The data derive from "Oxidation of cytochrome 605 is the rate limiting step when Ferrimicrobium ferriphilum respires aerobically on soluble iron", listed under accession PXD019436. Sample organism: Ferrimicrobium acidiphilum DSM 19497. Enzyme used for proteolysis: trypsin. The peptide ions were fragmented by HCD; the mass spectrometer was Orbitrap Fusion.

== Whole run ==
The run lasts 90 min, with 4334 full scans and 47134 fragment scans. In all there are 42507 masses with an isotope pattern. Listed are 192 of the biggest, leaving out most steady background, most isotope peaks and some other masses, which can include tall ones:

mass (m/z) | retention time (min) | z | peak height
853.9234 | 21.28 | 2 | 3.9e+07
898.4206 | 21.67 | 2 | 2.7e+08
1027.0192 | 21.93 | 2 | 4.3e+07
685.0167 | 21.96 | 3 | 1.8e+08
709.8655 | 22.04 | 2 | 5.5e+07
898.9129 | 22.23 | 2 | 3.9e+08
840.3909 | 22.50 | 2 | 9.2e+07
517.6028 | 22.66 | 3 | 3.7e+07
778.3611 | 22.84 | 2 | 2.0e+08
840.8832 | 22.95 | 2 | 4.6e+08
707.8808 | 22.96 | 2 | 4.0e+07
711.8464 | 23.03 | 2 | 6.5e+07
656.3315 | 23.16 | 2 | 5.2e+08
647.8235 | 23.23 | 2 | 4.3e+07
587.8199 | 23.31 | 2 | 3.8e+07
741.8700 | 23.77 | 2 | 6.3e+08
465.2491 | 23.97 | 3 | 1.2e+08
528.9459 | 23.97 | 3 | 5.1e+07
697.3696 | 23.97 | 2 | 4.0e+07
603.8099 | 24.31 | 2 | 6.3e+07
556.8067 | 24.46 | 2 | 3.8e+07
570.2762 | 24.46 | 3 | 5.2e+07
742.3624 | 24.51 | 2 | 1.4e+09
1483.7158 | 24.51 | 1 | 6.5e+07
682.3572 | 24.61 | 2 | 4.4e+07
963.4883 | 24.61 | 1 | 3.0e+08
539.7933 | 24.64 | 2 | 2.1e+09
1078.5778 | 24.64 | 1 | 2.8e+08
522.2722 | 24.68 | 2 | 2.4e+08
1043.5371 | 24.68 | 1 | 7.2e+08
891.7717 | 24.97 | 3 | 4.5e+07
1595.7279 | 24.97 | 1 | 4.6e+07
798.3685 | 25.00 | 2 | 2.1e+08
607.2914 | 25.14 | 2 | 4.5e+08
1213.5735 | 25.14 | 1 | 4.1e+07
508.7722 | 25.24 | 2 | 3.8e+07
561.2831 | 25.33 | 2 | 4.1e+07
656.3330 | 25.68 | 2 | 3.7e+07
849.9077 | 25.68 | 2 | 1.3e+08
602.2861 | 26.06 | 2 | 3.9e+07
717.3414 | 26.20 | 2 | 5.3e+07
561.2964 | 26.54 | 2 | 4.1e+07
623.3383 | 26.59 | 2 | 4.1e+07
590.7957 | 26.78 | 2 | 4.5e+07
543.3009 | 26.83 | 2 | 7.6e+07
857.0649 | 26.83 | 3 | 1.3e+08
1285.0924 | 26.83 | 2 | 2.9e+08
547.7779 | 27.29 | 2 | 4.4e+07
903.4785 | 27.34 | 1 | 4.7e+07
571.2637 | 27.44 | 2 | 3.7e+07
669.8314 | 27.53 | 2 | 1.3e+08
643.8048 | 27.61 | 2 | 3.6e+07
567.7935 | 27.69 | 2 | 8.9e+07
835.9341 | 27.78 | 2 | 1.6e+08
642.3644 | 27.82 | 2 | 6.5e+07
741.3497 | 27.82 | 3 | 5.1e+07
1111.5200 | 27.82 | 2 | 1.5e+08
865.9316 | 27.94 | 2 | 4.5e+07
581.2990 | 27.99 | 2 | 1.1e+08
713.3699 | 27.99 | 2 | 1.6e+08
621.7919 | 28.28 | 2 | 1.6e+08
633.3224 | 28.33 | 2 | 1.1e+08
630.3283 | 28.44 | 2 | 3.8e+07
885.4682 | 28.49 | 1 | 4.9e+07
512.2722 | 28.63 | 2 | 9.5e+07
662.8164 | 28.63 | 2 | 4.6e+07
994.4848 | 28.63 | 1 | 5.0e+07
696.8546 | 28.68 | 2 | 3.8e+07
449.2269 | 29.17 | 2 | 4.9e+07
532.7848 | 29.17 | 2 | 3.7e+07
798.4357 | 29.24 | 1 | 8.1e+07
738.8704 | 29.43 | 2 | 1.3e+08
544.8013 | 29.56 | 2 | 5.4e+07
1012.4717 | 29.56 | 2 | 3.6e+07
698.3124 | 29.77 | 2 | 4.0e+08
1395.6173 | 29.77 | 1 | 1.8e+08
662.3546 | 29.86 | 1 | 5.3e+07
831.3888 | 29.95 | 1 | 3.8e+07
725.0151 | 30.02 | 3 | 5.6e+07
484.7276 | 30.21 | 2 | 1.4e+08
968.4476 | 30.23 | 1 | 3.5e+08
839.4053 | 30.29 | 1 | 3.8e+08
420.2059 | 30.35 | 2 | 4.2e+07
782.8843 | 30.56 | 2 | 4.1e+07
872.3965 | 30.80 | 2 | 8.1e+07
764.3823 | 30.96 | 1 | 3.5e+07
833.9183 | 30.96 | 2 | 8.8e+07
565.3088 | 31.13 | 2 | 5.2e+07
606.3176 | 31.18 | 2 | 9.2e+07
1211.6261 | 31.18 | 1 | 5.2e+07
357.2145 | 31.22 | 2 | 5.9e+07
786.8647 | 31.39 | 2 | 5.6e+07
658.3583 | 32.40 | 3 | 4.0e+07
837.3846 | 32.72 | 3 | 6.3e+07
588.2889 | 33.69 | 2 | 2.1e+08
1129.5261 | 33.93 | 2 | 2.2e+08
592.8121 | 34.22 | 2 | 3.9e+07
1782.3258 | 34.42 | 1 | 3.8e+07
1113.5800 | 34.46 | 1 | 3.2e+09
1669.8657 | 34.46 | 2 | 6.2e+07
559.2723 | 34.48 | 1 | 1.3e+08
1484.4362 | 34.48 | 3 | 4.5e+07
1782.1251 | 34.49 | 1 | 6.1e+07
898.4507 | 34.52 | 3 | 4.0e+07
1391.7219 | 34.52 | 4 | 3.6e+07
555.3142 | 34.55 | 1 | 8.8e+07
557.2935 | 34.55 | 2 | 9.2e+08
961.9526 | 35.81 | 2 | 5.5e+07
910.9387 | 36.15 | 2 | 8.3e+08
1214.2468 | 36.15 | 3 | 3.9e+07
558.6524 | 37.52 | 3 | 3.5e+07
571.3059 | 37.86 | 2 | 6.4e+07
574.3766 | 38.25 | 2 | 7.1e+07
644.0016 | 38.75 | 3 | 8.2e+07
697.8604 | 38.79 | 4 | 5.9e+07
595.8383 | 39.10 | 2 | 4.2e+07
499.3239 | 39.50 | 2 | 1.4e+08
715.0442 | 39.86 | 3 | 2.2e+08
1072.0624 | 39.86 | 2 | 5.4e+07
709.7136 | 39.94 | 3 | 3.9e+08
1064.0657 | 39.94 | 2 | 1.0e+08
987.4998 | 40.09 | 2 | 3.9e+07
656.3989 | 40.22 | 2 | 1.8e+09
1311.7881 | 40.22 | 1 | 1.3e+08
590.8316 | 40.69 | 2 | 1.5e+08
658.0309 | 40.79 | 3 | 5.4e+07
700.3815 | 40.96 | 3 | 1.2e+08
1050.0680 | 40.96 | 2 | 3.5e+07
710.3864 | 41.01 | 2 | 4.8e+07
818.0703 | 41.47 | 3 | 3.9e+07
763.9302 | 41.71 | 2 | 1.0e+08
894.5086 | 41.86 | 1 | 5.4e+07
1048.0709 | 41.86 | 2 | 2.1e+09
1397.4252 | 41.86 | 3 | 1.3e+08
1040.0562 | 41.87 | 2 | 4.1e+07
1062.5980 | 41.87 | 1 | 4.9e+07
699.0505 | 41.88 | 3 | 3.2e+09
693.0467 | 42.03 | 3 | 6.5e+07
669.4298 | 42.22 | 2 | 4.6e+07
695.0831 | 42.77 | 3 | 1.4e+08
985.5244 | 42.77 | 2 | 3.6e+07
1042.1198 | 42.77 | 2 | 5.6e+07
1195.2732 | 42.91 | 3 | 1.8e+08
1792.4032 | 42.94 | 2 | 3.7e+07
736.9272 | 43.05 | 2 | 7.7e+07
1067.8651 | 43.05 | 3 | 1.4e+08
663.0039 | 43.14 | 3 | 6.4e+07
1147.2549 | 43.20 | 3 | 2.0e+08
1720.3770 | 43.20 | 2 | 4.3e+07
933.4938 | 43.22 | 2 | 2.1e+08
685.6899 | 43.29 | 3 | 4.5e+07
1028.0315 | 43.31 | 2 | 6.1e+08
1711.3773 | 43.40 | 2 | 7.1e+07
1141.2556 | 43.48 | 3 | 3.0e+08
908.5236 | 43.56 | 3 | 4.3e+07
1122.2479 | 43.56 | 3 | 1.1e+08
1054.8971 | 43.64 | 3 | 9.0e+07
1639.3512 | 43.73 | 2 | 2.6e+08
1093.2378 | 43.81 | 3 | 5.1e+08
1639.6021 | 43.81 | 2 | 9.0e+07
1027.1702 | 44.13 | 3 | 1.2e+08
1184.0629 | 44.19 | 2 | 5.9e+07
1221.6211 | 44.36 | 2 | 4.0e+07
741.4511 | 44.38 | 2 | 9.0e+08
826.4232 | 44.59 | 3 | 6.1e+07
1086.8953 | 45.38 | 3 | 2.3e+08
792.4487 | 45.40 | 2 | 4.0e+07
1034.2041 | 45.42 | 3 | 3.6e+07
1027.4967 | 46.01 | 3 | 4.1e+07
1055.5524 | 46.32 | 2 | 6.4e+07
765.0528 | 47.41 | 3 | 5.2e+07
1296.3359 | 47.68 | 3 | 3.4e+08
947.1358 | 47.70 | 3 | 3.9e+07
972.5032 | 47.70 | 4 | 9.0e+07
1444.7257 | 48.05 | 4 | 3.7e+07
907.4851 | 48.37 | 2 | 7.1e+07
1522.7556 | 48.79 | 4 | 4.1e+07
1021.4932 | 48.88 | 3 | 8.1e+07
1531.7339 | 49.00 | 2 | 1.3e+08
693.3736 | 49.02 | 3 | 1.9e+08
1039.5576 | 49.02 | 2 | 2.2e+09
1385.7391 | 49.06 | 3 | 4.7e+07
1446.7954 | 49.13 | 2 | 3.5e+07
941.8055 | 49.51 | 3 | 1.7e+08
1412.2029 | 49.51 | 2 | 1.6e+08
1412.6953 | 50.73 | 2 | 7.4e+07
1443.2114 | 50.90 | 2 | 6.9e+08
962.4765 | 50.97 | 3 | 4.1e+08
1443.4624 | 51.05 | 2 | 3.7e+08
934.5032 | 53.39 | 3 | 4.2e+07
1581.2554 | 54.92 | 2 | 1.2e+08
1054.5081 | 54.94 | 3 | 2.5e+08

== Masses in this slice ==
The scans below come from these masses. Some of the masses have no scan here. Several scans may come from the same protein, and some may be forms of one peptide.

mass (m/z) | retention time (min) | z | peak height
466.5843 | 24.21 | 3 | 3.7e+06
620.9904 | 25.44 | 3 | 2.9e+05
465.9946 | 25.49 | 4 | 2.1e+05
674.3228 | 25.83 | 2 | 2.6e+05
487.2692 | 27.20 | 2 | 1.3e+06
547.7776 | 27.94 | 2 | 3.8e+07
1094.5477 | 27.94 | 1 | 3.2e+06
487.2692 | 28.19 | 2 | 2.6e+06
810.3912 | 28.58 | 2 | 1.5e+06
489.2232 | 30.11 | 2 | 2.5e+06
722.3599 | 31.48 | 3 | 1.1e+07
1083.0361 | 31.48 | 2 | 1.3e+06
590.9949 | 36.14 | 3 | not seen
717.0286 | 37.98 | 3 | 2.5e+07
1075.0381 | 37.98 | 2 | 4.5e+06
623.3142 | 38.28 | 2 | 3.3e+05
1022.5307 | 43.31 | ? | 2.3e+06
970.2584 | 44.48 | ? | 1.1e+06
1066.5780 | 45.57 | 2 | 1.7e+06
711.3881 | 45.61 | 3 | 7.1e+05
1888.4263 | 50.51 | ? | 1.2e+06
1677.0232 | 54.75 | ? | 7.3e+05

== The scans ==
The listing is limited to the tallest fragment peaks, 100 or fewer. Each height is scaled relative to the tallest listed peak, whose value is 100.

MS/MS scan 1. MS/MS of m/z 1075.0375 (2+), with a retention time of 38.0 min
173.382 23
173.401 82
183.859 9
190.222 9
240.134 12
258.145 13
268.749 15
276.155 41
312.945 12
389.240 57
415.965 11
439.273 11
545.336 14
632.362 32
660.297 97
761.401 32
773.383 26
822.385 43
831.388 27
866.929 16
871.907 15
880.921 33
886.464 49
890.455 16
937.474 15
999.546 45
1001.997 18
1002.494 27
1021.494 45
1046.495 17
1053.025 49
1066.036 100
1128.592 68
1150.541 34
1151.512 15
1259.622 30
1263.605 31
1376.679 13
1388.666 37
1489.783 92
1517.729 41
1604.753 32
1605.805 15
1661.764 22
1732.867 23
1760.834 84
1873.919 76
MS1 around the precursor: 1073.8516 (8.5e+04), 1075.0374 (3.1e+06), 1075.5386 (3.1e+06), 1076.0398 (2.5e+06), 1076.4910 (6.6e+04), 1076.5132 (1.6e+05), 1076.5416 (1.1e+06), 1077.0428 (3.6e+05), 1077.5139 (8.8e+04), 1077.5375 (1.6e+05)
Sequence: TREGTDLLLEMEESGVIEK (99%)
Protein: ATP synthase subunit beta (atpD1, A0A0D8FYN2)
Fragment annotation:
| m/z | ion |
|---|---|
| 258.15 | y2-H2O+ |
| 276.16 | y2+ |
| 389.24 | y3+ |
| 545.34 | y5+ |
| 632.36 | y6+ |
| 660.30 | b6+ |
| 761.40 | y7+ |
| 773.38 | b7+ |
| 822.39 | b15-H2O++ |
| 831.39 | b15++ |
| 871.91 | b16-H2O++ |
| 880.92 | b16++ |
| 886.46 | b8+ |
| 890.46 | y8+ |
| 937.47 | b17++ |
| 999.55 | b9+ |
| 1002.00 | b18++ |
| 1002.49 | b18++ isotope |
| 1021.49 | y9+ |
| 1066.04 | precursor-H2O++ |
| 1128.59 | b10+ |
| 1150.54 | y10+ |
| 1259.62 | b11+ |
| 1263.61 | y11+ |
| 1376.68 | y12+ |
| 1388.67 | b12+ |
| 1489.78 | y13+ |
| 1517.73 | b13+ |
| 1604.75 | b14+ |
| 1661.76 | b15+ |
| 1760.83 | b16+ |
| 1873.92 | b17+ |

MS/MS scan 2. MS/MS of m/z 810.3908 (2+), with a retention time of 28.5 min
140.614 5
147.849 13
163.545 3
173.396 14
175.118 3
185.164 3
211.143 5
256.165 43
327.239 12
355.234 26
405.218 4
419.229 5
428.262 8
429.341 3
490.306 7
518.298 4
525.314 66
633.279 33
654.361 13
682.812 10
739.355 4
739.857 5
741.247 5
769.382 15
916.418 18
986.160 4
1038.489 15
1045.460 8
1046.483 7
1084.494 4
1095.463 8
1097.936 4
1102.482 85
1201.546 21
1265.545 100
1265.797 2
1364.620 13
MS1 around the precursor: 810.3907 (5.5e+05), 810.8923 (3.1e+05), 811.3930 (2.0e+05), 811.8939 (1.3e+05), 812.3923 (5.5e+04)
Sequence: AALVYGQ(deam)M(ox)DEPPGVR (99%)
Protein: ATP synthase subunit beta (atpD1, A0A0D8FYN2)
Fragment annotation:
| m/z | ion |
|---|---|
| 175.12 | y1+ |
| 256.17 | b3+ |
| 327.24 | a4+ |
| 355.23 | b4+ |
| 428.26 | y4+ |
| 490.31 | a5+ |
| 518.30 | b5+ |
| 525.31 | y5+ |
| 633.28 | y11++ |
| 654.36 | y6+ |
| 682.81 | y12++ |
| 739.36 | y13++ |
| 739.86 | y13++ isotope |
| 769.38 | y7+ |
| 916.42 | y8+ |
| 1038.49 | y10-CH4SO+ |
| 1045.46 | y9+ |
| 1095.46 | b10+ |
| 1102.48 | y10+ |
| 1201.55 | y11-CH4SO+ |
| 1265.55 | y11+ |
| 1364.62 | y12+ |

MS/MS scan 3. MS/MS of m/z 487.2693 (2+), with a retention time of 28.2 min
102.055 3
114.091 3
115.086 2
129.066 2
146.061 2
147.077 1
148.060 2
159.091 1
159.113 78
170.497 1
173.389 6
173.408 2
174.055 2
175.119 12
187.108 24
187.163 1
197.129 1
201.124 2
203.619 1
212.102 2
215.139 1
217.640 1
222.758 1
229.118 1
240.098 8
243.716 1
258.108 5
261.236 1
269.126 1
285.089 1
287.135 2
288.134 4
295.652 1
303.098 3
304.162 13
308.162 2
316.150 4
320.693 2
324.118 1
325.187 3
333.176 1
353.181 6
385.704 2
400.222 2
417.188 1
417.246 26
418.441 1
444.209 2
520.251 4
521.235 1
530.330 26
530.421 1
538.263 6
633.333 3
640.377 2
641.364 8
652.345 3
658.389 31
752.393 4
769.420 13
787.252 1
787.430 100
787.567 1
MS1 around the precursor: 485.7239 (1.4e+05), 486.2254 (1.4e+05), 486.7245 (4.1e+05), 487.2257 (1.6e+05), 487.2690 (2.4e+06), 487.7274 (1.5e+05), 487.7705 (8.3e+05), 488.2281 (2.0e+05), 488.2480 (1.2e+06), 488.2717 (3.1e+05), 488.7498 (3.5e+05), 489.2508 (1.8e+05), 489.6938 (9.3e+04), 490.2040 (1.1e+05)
Sequence: SVQ(deam)QILQ(deam)R (99%)
Protein: ATP synthase subunit beta (atpD1, A0A0D8FYN2)
Fragment annotation:
| m/z | ion |
|---|---|
| 159.11 | a2+ |
| 175.12 | y1+ |
| 187.11 | b2+ |
| 201.12 | internal VQ(deam)-CO |
| 229.12 | internal VQ(deam) |
| 258.11 | internal Q(deam)Q |
| 287.14 | y2-NH3+ |
| 304.16 | y2+ |
| 316.15 | b3+ |
| 385.70 | y6-NH3++ |
| 400.22 | y3-NH3+ |
| 417.25 | y3+ |
| 444.21 | b4+ |
| 530.33 | y4+ |
| 641.36 | y5-NH3+ |
| 658.39 | y5+ |
| 787.43 | y6+ |

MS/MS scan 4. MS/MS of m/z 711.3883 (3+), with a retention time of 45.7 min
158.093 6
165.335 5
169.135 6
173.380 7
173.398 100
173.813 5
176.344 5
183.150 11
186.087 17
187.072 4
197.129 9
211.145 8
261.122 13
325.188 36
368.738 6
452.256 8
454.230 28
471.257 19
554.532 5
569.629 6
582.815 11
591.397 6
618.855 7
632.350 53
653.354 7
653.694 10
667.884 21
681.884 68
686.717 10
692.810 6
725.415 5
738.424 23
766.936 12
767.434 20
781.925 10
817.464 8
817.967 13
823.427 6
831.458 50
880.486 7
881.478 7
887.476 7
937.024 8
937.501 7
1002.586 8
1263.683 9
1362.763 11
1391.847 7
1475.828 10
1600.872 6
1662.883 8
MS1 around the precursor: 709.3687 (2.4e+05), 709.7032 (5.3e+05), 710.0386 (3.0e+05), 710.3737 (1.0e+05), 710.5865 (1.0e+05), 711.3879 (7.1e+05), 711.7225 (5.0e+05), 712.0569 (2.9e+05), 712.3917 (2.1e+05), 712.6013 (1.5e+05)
Sequence: VPVGSGVLGHVFNVIGEPLNAG (90%)
Protein: ATP synthase subunit beta (atpD1, A0A0D8FYN2)
Fragment annotation:
| m/z | ion |
|---|---|
| 158.09 | internal NA-CO |
| 169.14 | a2+ |
| 183.15 | internal PL-CO |
| 186.09 | internal NA |
| 187.07 | internal GE |
| 197.13 | b2+ |
| 211.15 | internal PL |
| 261.12 | y3+ |
| 325.19 | internal PLN |
| 452.26 | b10++ |
| 454.23 | y5-NH3+ |
| 471.26 | y5+ |
| 632.35 | b13++ |
| 681.88 | b14++ |
| 738.42 | b15++ |
| 766.94 | b16++ |
| 767.43 | b16++ isotope |
| 831.46 | b17++ |
| 881.48 | y18-H2O++ |
| 1002.59 | b11+ |
| 1263.68 | b13+ |
| 1362.76 | b14+ |
| 1475.83 | b15+ |

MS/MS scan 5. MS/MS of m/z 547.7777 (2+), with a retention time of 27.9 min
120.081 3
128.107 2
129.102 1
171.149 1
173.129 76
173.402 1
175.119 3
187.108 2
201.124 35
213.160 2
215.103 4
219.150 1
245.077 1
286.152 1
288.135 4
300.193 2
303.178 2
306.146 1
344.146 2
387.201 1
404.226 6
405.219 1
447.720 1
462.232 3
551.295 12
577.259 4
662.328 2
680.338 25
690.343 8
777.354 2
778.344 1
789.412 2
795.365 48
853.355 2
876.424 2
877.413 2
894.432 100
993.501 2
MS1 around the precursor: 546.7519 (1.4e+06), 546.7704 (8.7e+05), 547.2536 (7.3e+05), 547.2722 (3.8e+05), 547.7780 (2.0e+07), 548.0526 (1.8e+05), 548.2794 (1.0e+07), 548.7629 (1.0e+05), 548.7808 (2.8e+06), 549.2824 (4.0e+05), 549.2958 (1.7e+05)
Sequence: TVVDEFTQR (99%)
Protein: Uncharacterized protein (FEAC_18700, A0A0D8FTE0)
Fragment annotation:
| m/z | ion |
|---|---|
| 120.08 | immonium F |
| 173.13 | a2+ |
| 175.12 | y1+ |
| 187.11 | internal VD-CO |
| 201.12 | b2+ |
| 215.10 | internal VD |
| 245.08 | internal DE |
| 286.15 | y2-NH3+ |
| 300.19 | b3+ |
| 303.18 | y2+ |
| 344.15 | internal VDE |
| 387.20 | y3-NH3+ |
| 404.23 | y3+ |
| 447.72 | y7++ |
| 551.30 | y4+ |
| 662.33 | y5-H2O+ |
| 680.34 | y5+ |
| 777.35 | y6-H2O+ |
| 778.34 | y6-NH3+ |
| 795.37 | y6+ |
| 876.42 | y7-H2O+ |
| 877.41 | y7-NH3+ |
| 894.43 | y7+ |
| 993.50 | y8+ |

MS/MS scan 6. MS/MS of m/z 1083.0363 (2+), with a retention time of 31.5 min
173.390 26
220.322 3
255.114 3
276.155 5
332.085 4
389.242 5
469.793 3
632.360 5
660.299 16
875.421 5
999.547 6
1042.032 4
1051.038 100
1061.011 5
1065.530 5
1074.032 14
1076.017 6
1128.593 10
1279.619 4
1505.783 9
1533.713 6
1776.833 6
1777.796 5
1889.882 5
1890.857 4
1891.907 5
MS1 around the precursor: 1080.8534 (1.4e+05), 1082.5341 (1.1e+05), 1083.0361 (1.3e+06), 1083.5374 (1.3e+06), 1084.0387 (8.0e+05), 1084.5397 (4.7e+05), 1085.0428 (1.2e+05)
Relative to scan 1, the neutral mass is about 16.00 Da heavier. Shared peaks include that scan's b6+, b9+, b10+, y2+, y3+ and y6+. Shifted by that mass: that scan's b13+ to 1533.71, b16+ to 1776.83, y11+ to 1279.62, y13+ to 1505.78.
Sequence: TREGTDLLLEM(ox)EESGVIEK (90%)
Protein: ATP synthase subunit beta (atpD1, A0A0D8FYN2)
Fragment annotation:
| m/z | ion |
|---|---|
| 276.16 | y2+ |
| 389.24 | y3+ |
| 632.36 | y6+ |
| 660.30 | b6+ |
| 999.55 | b9+ |
| 1051.04 | precursor-CH4SO++ |
| 1074.03 | precursor-H2O++ |
| 1128.59 | b10+ |
| 1279.62 | y11+ |
| 1505.78 | y13+ |
| 1533.71 | b13+ |
| 1776.83 | b16+ |

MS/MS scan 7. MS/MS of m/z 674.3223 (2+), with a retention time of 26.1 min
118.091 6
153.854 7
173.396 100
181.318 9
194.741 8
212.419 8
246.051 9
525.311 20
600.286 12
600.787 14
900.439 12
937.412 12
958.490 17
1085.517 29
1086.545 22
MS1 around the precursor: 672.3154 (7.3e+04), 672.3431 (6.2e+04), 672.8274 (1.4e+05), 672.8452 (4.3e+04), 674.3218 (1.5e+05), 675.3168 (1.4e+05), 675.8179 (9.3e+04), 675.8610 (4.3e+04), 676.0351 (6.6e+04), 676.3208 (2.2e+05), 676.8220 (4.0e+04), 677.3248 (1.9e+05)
Sequence: VYGQMDEPPGVR (85%)
Protein: ATP synthase subunit beta (atpD1, A0A0D8FYN2)
Fragment annotation:
| m/z | ion |
|---|---|
| 525.31 | y5+ |
| 900.44 | y8+ |
| 1085.52 | y10+ |

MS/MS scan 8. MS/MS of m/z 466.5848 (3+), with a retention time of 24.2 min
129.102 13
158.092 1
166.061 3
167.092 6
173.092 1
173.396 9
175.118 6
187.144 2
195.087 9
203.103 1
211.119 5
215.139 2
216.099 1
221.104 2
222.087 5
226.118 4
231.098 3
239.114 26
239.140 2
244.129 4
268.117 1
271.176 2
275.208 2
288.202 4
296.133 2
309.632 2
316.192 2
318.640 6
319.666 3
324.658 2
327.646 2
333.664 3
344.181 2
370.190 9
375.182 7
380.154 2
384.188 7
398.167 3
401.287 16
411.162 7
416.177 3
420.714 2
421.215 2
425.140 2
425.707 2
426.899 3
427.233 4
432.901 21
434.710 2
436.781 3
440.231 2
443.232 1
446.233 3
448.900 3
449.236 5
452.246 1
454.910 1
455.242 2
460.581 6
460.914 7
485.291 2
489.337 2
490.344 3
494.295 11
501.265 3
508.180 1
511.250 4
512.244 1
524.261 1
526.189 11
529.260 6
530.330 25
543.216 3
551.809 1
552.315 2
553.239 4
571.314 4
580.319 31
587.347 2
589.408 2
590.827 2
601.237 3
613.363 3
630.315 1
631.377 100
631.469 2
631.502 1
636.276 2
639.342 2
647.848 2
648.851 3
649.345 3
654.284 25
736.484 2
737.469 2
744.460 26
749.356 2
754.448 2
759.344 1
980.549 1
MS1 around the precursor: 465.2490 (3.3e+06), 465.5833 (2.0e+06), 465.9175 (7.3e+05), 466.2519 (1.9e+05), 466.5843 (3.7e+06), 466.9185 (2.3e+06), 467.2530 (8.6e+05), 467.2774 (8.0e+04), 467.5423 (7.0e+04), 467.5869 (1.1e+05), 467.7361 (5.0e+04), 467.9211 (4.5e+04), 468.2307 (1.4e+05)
Sequence: THGDDKITEIIR (99%)
Protein: Integrase core domain protein (FEAC_30040, A0A0D8FQ37)
Fragment annotation:
| m/z | ion |
|---|---|
| 158.09 | y1-NH3+ |
| 167.09 | internal HG-CO |
| 175.12 | y1+ |
| 187.14 | internal IT-CO |
| 195.09 | internal HG |
| 203.10 | internal TE-CO |
| 211.12 | a2+ |
| 215.14 | internal IT |
| 221.10 | b2-H2O+ |
| 231.10 | internal TE |
| 239.11 | b2+ |
| 244.13 | internal DK |
| 271.18 | y2-NH3+ |
| 288.20 | y2+ |
| 296.13 | b3+ |
| 316.19 | y5++ |
| 318.64 | b6-H2O++ |
| 327.65 | b6++ |
| 344.18 | internal ITE |
| 375.18 | b7-H2O++ |
| 384.19 | b7++ |
| 401.29 | y3+ |
| 411.16 | b4+ |
| 416.18 | internal GDDK |
| 425.14 | internal HGDD |
| 425.71 | b8-H2O++ |
| 432.90 | y11+++ |
| 434.71 | b8++ |
| 436.78 | y7++ |
| 460.58 | precursor-H2O+++ |
| 460.91 | precursor-H2O+++ isotope |
| 485.29 | y8-H2O++ |
| 494.30 | y8++ |
| 508.18 | b5-H2O+ |
| 526.19 | b5+ |
| 530.33 | y4+ |
| 551.81 | y9++ |
| 552.32 | y9++ isotope |
| 571.31 | y10-H2O++ |
| 580.32 | y10++ |
| 613.36 | y5-H2O+ |
| 631.38 | y5+ |
| 636.28 | b6-H2O+ |
| 648.85 | y11++ |
| 654.28 | b6+ |
| 744.46 | y6+ |
| 749.36 | b7-H2O+ |

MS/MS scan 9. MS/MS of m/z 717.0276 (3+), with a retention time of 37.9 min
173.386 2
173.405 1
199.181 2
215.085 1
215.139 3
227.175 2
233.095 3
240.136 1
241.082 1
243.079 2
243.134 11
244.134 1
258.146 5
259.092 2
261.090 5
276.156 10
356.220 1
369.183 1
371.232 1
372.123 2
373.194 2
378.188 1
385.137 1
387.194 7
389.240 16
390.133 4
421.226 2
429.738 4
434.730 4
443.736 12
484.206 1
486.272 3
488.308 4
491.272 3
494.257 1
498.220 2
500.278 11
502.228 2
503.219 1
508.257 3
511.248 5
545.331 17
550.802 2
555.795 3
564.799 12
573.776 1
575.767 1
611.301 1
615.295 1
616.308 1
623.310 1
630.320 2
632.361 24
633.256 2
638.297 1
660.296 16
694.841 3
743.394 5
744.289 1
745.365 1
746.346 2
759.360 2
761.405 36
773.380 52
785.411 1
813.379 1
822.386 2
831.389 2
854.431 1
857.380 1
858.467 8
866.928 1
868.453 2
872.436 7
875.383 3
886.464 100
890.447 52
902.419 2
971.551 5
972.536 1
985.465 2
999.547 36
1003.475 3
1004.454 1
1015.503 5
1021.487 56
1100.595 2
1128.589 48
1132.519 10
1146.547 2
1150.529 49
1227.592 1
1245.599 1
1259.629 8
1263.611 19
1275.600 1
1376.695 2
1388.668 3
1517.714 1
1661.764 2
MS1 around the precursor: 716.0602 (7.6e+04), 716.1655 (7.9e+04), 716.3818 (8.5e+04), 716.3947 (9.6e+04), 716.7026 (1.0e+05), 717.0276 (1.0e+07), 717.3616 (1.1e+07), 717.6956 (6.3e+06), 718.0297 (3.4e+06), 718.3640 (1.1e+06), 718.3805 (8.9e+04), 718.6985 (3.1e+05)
Same neutral mass as scan 1, at another charge and at about the same time. Shared peaks include that scan's y5+, y6+, y7+, y8+, y9+, y10+, y11+ and y12+.
Sequence: TREGTDLLLEMEESGVIEK (99%)
Protein: ATP synthase subunit beta (atpD1, A0A0D8FYN2)
Fragment annotation:
| m/z | ion |
|---|---|
| 199.18 | internal LL-CO |
| 215.14 | internal LE-CO |
| 227.18 | internal LL |
| 233.10 | internal EM-CO |
| 241.08 | internal EE-H2O |
| 243.08 | internal EM-H2O |
| 243.13 | internal LE |
| 258.15 | y2-H2O+ |
| 259.09 | internal EE |
| 261.09 | internal EM |
| 276.16 | y2+ |
| 356.22 | internal LLE |
| 371.23 | y3-H2O+ |
| 372.12 | internal EME-H2O |
| 378.19 | b7-H2O++ |
| 389.24 | y3+ |
| 390.13 | internal EME |
| 434.73 | b8-H2O++ |
| 443.74 | b8++ |
| 488.31 | y4+ |
| 491.27 | b9-H2O++ |
| 500.28 | b9++ |
| 503.22 | internal LEME |
| 511.25 | y9++ |
| 545.33 | y5+ |
| 555.80 | b10-H2O++ |
| 564.80 | b10++ |
| 575.77 | y10++ |
| 623.31 | y11-H2O++ |
| 630.32 | b11++ |
| 632.36 | y6+ |
| 660.30 | b6+ |
| 694.84 | b12++ |
| 743.39 | y7-H2O+ |
| 759.36 | b13++ |
| 761.41 | y7+ |
| 773.38 | b7+ |
| 822.39 | b15-H2O++ |
| 831.39 | b15++ |
| 858.47 | a8+ |
| 868.45 | b8-H2O+ |
| 872.44 | y8-H2O+ |
| 886.46 | b8+ |
| 890.45 | y8+ |
| 971.55 | a9+ |
| 999.55 | b9+ |
| 1003.48 | y9-H2O+ |
| 1004.45 | y9-NH3+ |
| 1015.50 | y18-H2O++ |
| 1021.49 | y9+ |
| 1100.60 | a10+ |
| 1128.59 | b10+ |
| 1132.52 | y10-H2O+ |
| 1150.53 | y10+ |
| 1245.60 | y11-H2O+ |
| 1259.63 | b11+ |
| 1263.61 | y11+ |
| 1376.70 | y12+ |
| 1388.67 | b12+ |
| 1517.71 | b13+ |
| 1661.76 | b15+ |

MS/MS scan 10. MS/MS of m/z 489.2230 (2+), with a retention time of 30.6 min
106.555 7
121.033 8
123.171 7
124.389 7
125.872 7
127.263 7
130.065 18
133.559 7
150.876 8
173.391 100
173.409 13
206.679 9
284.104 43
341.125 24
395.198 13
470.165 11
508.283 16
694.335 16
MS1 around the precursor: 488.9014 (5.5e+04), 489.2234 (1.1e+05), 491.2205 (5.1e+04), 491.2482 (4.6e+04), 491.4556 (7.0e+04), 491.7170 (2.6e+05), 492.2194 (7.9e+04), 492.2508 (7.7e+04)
Sequence: WN(-nh3)GELTM(ox)K (40%)
Protein: T4-like virus tail tube protein gp19 (FEAC_09130, A0A0D8FVS7), if the peptide is right
Fragment annotation:
| m/z | ion |
|---|---|
| 284.10 | b2+ |
| 341.13 | b3+ |
| 395.20 | y3+ |
| 470.17 | b4+ |
| 508.28 | y4+ |
| 694.34 | y6+ |

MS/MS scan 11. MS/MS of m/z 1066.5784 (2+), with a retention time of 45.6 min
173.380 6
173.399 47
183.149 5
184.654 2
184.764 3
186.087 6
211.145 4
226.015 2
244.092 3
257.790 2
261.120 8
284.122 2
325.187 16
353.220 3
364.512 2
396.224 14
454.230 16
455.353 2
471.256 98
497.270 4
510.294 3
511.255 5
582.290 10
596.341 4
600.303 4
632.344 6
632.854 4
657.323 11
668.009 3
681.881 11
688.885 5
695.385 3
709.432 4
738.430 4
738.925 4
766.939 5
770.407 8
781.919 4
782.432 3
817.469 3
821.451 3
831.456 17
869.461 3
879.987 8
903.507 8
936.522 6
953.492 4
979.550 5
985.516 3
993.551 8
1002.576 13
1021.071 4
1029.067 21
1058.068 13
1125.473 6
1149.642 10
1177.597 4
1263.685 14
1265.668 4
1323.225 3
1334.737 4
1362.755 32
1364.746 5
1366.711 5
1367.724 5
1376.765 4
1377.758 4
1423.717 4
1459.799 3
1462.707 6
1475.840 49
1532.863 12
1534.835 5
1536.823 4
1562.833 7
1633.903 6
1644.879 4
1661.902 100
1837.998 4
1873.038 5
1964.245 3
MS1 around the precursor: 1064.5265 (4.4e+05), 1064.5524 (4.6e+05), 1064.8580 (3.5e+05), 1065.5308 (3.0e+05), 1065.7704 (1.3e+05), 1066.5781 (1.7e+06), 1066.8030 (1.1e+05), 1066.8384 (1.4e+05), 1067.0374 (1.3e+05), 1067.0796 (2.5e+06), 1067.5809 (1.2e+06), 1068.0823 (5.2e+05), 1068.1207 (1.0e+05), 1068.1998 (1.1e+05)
The same neutral mass as scan 4, at another charge and at about the same time. The peaks in common include scan 4's b14+, b14++, b15+, b15++, b16++, b17++, y3+ and y5+.
Sequence: VPVGSGVLGHVFNVIGEPLNAG (99%)
Protein: ATP synthase subunit beta (atpD1, A0A0D8FYN2)
Fragment annotation:
| m/z | ion |
|---|---|
| 183.15 | internal PL-CO |
| 186.09 | internal NA |
| 211.15 | internal PL |
| 244.09 | y3-NH3+ |
| 261.12 | y3+ |
| 325.19 | internal PLN |
| 353.22 | b4+ |
| 396.22 | internal PLNA |
| 454.23 | y5-NH3+ |
| 471.26 | y5+ |
| 497.27 | b6+ |
| 582.29 | y6-H2O+ |
| 596.34 | b7+ |
| 600.30 | y6+ |
| 632.34 | b13++ |
| 657.32 | y7+ |
| 681.88 | b14++ |
| 709.43 | b8+ |
| 738.43 | b15++ |
| 738.93 | b15++ isotope |
| 766.94 | b16++ |
| 770.41 | y8+ |
| 831.46 | b17++ |
| 879.99 | b18++ |
| 903.51 | b10+ |
| 936.52 | b19++ |
| 993.55 | b20++ |
| 1002.58 | b11+ |
| 1029.07 | b21++ |
| 1058.07 | precursor-NH3++ |
| 1149.64 | b12+ |
| 1263.69 | b13+ |
| 1362.76 | b14+ |
| 1366.71 | y13+ |
| 1367.72 | y13+ isotope |
| 1475.84 | b15+ |
| 1532.86 | b16+ |
| 1536.82 | y15+ |
| 1633.90 | a17+ |
| 1644.88 | b17-NH3+ |
| 1661.90 | b17+ |

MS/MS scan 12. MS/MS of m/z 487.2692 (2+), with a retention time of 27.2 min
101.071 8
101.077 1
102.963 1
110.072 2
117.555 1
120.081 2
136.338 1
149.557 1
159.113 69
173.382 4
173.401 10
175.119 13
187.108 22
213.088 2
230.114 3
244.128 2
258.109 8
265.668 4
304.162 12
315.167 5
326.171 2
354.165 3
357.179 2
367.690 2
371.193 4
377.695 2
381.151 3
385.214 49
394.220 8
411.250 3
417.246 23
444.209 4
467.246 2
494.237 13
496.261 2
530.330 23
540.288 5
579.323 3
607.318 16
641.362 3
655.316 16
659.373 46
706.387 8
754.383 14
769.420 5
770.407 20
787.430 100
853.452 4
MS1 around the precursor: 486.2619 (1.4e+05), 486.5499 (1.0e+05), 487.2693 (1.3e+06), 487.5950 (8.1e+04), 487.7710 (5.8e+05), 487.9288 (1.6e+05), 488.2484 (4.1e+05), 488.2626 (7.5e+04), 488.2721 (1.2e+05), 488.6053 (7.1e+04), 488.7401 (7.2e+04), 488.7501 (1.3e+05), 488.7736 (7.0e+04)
The same precursor as scan 3. A modification may sit on another residue here, which would move the fragments between the two sites. The peaks in common include scan 3's b2+, b4+, y1+, y2+, y3+, y4+ and y6+.
Sequence: SVQQ(deam)ILQ(deam)R (99%)
Protein: ATP synthase subunit beta (atpD1, A0A0D8FYN2)
Fragment annotation:
| m/z | ion |
|---|---|
| 101.07 | immonium Q |
| 159.11 | a2+ |
| 175.12 | y1+ |
| 187.11 | b2+ |
| 230.11 | internal QQ(deam)-CO |
| 258.11 | internal QQ(deam) |
| 265.67 | y4++ |
| 304.16 | y2+ |
| 315.17 | b3+ |
| 357.18 | internal VQQ(deam) |
| 371.19 | internal QQ(deam)I |
| 394.22 | y6++ |
| 417.25 | y3+ |
| 444.21 | b4+ |
| 530.33 | y4+ |
| 659.37 | y5+ |
| 770.41 | y6-NH3+ |
| 787.43 | y6+ |

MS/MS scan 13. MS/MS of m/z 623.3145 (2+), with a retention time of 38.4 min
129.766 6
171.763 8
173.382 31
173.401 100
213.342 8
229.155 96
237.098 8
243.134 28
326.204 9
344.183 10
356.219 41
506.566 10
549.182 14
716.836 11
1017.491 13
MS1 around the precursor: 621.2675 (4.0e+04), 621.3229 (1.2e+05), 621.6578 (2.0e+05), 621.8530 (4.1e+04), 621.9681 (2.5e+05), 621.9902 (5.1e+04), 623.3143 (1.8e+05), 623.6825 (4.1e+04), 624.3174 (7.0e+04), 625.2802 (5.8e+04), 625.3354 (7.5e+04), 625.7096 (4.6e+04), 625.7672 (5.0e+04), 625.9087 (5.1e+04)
Sequence: IEIIGSSSDDPL (90%)
Protein: Uncharacterized protein (FEAC_02540, A0A0D8FYU5)
Fragment annotation:
| m/z | ion |
|---|---|
| 229.16 | y2+ |
| 243.13 | b2+ |
| 344.18 | y3+ |
| 356.22 | b3+ |

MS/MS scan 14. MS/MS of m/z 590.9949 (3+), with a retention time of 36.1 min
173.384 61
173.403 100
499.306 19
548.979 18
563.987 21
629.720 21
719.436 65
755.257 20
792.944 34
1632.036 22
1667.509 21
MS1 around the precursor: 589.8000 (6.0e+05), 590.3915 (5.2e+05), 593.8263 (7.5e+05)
Sequence: WM(ox)VLIDAVAQSPIRR (60%)
Protein: Uncharacterized protein (FEAC_02540, A0A0D8FYU5), if the peptide is right
Fragment annotation:
| m/z | ion |
|---|---|
| 499.31 | y9++ |
| 719.44 | y13++ |
| 792.94 | y14++ |

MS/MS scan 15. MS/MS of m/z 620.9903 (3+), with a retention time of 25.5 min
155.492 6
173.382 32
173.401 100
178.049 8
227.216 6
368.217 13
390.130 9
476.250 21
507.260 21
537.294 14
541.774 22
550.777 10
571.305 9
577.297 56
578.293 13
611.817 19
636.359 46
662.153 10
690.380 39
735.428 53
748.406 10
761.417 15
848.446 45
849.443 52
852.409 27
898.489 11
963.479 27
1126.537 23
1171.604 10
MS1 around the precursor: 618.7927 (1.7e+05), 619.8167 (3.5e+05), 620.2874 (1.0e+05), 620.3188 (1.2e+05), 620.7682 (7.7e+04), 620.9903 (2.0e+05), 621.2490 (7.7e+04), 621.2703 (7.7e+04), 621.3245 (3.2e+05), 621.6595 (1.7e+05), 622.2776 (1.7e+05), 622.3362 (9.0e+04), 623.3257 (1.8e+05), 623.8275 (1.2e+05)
Sequence: RHGSVVVYDSALTETAR (99%)
Protein: T4-like virus tail tube protein gp19 (FEAC_09130, A0A0D8FVS7)
Fragment annotation:
| m/z | ion |
|---|---|
| 368.22 | b7++ |
| 476.25 | y4+ |
| 507.26 | b9++ |
| 537.29 | b5+ |
| 541.77 | b10-H2O++ |
| 550.78 | b10++ |
| 577.30 | y5+ |
| 636.36 | b6+ |
| 690.38 | y6+ |
| 735.43 | b7+ |
| 761.42 | y7+ |
| 848.45 | y8+ |
| 898.49 | b8+ |
| 963.48 | y9+ |
| 1126.54 | y10+ |
| 1171.60 | b11+ |

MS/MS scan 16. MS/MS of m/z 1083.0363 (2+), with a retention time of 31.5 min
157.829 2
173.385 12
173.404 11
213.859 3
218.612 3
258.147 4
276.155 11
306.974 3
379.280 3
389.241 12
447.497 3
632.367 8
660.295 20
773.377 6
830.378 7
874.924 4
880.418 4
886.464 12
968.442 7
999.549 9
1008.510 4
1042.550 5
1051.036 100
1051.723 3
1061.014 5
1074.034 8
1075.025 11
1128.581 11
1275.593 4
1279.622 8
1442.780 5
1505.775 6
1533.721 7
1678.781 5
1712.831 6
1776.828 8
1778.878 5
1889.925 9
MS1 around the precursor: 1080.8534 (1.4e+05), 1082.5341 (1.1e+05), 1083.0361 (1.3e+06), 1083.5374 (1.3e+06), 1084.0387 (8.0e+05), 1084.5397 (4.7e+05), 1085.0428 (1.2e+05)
Same precursor as scan 6 and at about the same time. The peaks in common include scan 6's b10+, b13+, b16+, y2+, y3+, y6+, y11+ and y13+.
Sequence: TREGTDLLLEM(ox)EESGVIEK (99%)
Protein: ATP synthase subunit beta (atpD1, A0A0D8FYN2)
Fragment annotation:
| m/z | ion |
|---|---|
| 258.15 | y2-H2O+ |
| 276.16 | y2+ |
| 389.24 | y3+ |
| 632.37 | y6+ |
| 660.30 | b6+ |
| 773.38 | b7+ |
| 830.38 | b15-H2O++ |
| 880.42 | b16-NH3++ |
| 886.46 | b8+ |
| 999.55 | b9+ |
| 1051.04 | precursor-CH4SO++ |
| 1074.03 | precursor-H2O++ |
| 1128.58 | b10+ |
| 1279.62 | y11+ |
| 1505.78 | y13+ |
| 1533.72 | b13+ |
| 1712.83 | b16-CH4SO+ |
| 1776.83 | b16+ |
| 1778.88 | y16+ |
| 1889.93 | b17+ |

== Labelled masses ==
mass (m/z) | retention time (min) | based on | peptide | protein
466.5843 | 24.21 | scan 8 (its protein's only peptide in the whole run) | THGDDKITEIIR | Integrase core domain protein (A0A0D8FQ37) (rests on one peptide)
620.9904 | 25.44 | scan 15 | RHGSVVVYDSALTETAR | T4-like virus tail tube protein gp19 (A0A0D8FVS7)
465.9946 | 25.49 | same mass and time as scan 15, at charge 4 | RHGSVVVYDSALTETAR | T4-like virus tail tube protein gp19 (A0A0D8FVS7)
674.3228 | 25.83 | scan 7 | VYGQMDEPPGVR | atpD1
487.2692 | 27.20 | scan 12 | SVQQ(deam)ILQ(deam)R | atpD1
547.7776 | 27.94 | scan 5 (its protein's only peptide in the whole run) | TVVDEFTQR | Uncharacterized protein (A0A0D8FTE0) (rests on one peptide)
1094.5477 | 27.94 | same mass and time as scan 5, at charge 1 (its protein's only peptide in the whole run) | TVVDEFTQR | Uncharacterized protein (A0A0D8FTE0) (rests on one peptide)
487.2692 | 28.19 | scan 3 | SVQ(deam)QILQ(deam)R | atpD1
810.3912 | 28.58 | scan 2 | AALVYGQ(deam)M(ox)DEPPGVR | atpD1
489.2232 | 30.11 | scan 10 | WN(-nh3)GELTM(ox)K (only a guess) | T4-like virus tail tube protein gp19 (A0A0D8FVS7), if the peptide is right
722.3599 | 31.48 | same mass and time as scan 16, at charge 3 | TREGTDLLLEM(ox)EESGVIEK | atpD1
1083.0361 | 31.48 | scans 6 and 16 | TREGTDLLLEM(ox)EESGVIEK | atpD1
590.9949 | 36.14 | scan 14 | WM(ox)VLIDAVAQSPIRR (uncertain) | Uncharacterized protein (A0A0D8FYU5), if the peptide is right
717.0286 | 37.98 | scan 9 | TREGTDLLLEMEESGVIEK | atpD1
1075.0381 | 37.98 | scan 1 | TREGTDLLLEMEESGVIEK | atpD1
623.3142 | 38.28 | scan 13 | IEIIGSSSDDPL | Uncharacterized protein (A0A0D8FYU5)
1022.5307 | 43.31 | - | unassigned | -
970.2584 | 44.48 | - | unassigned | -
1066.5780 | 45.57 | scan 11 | VPVGSGVLGHVFNVIGEPLNAG | atpD1
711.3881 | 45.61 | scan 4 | VPVGSGVLGHVFNVIGEPLNAG | atpD1
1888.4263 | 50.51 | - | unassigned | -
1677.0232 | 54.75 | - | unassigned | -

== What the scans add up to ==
- Scans 1, 2, 3, 4, 6, 7, 9, 11, 12 and 16: 5 peptides of ATP synthase subunit beta (atpD1, A0A0D8FYN2). These scans cover residues 97-118, 203-236 and 380-387 of its 482 residues.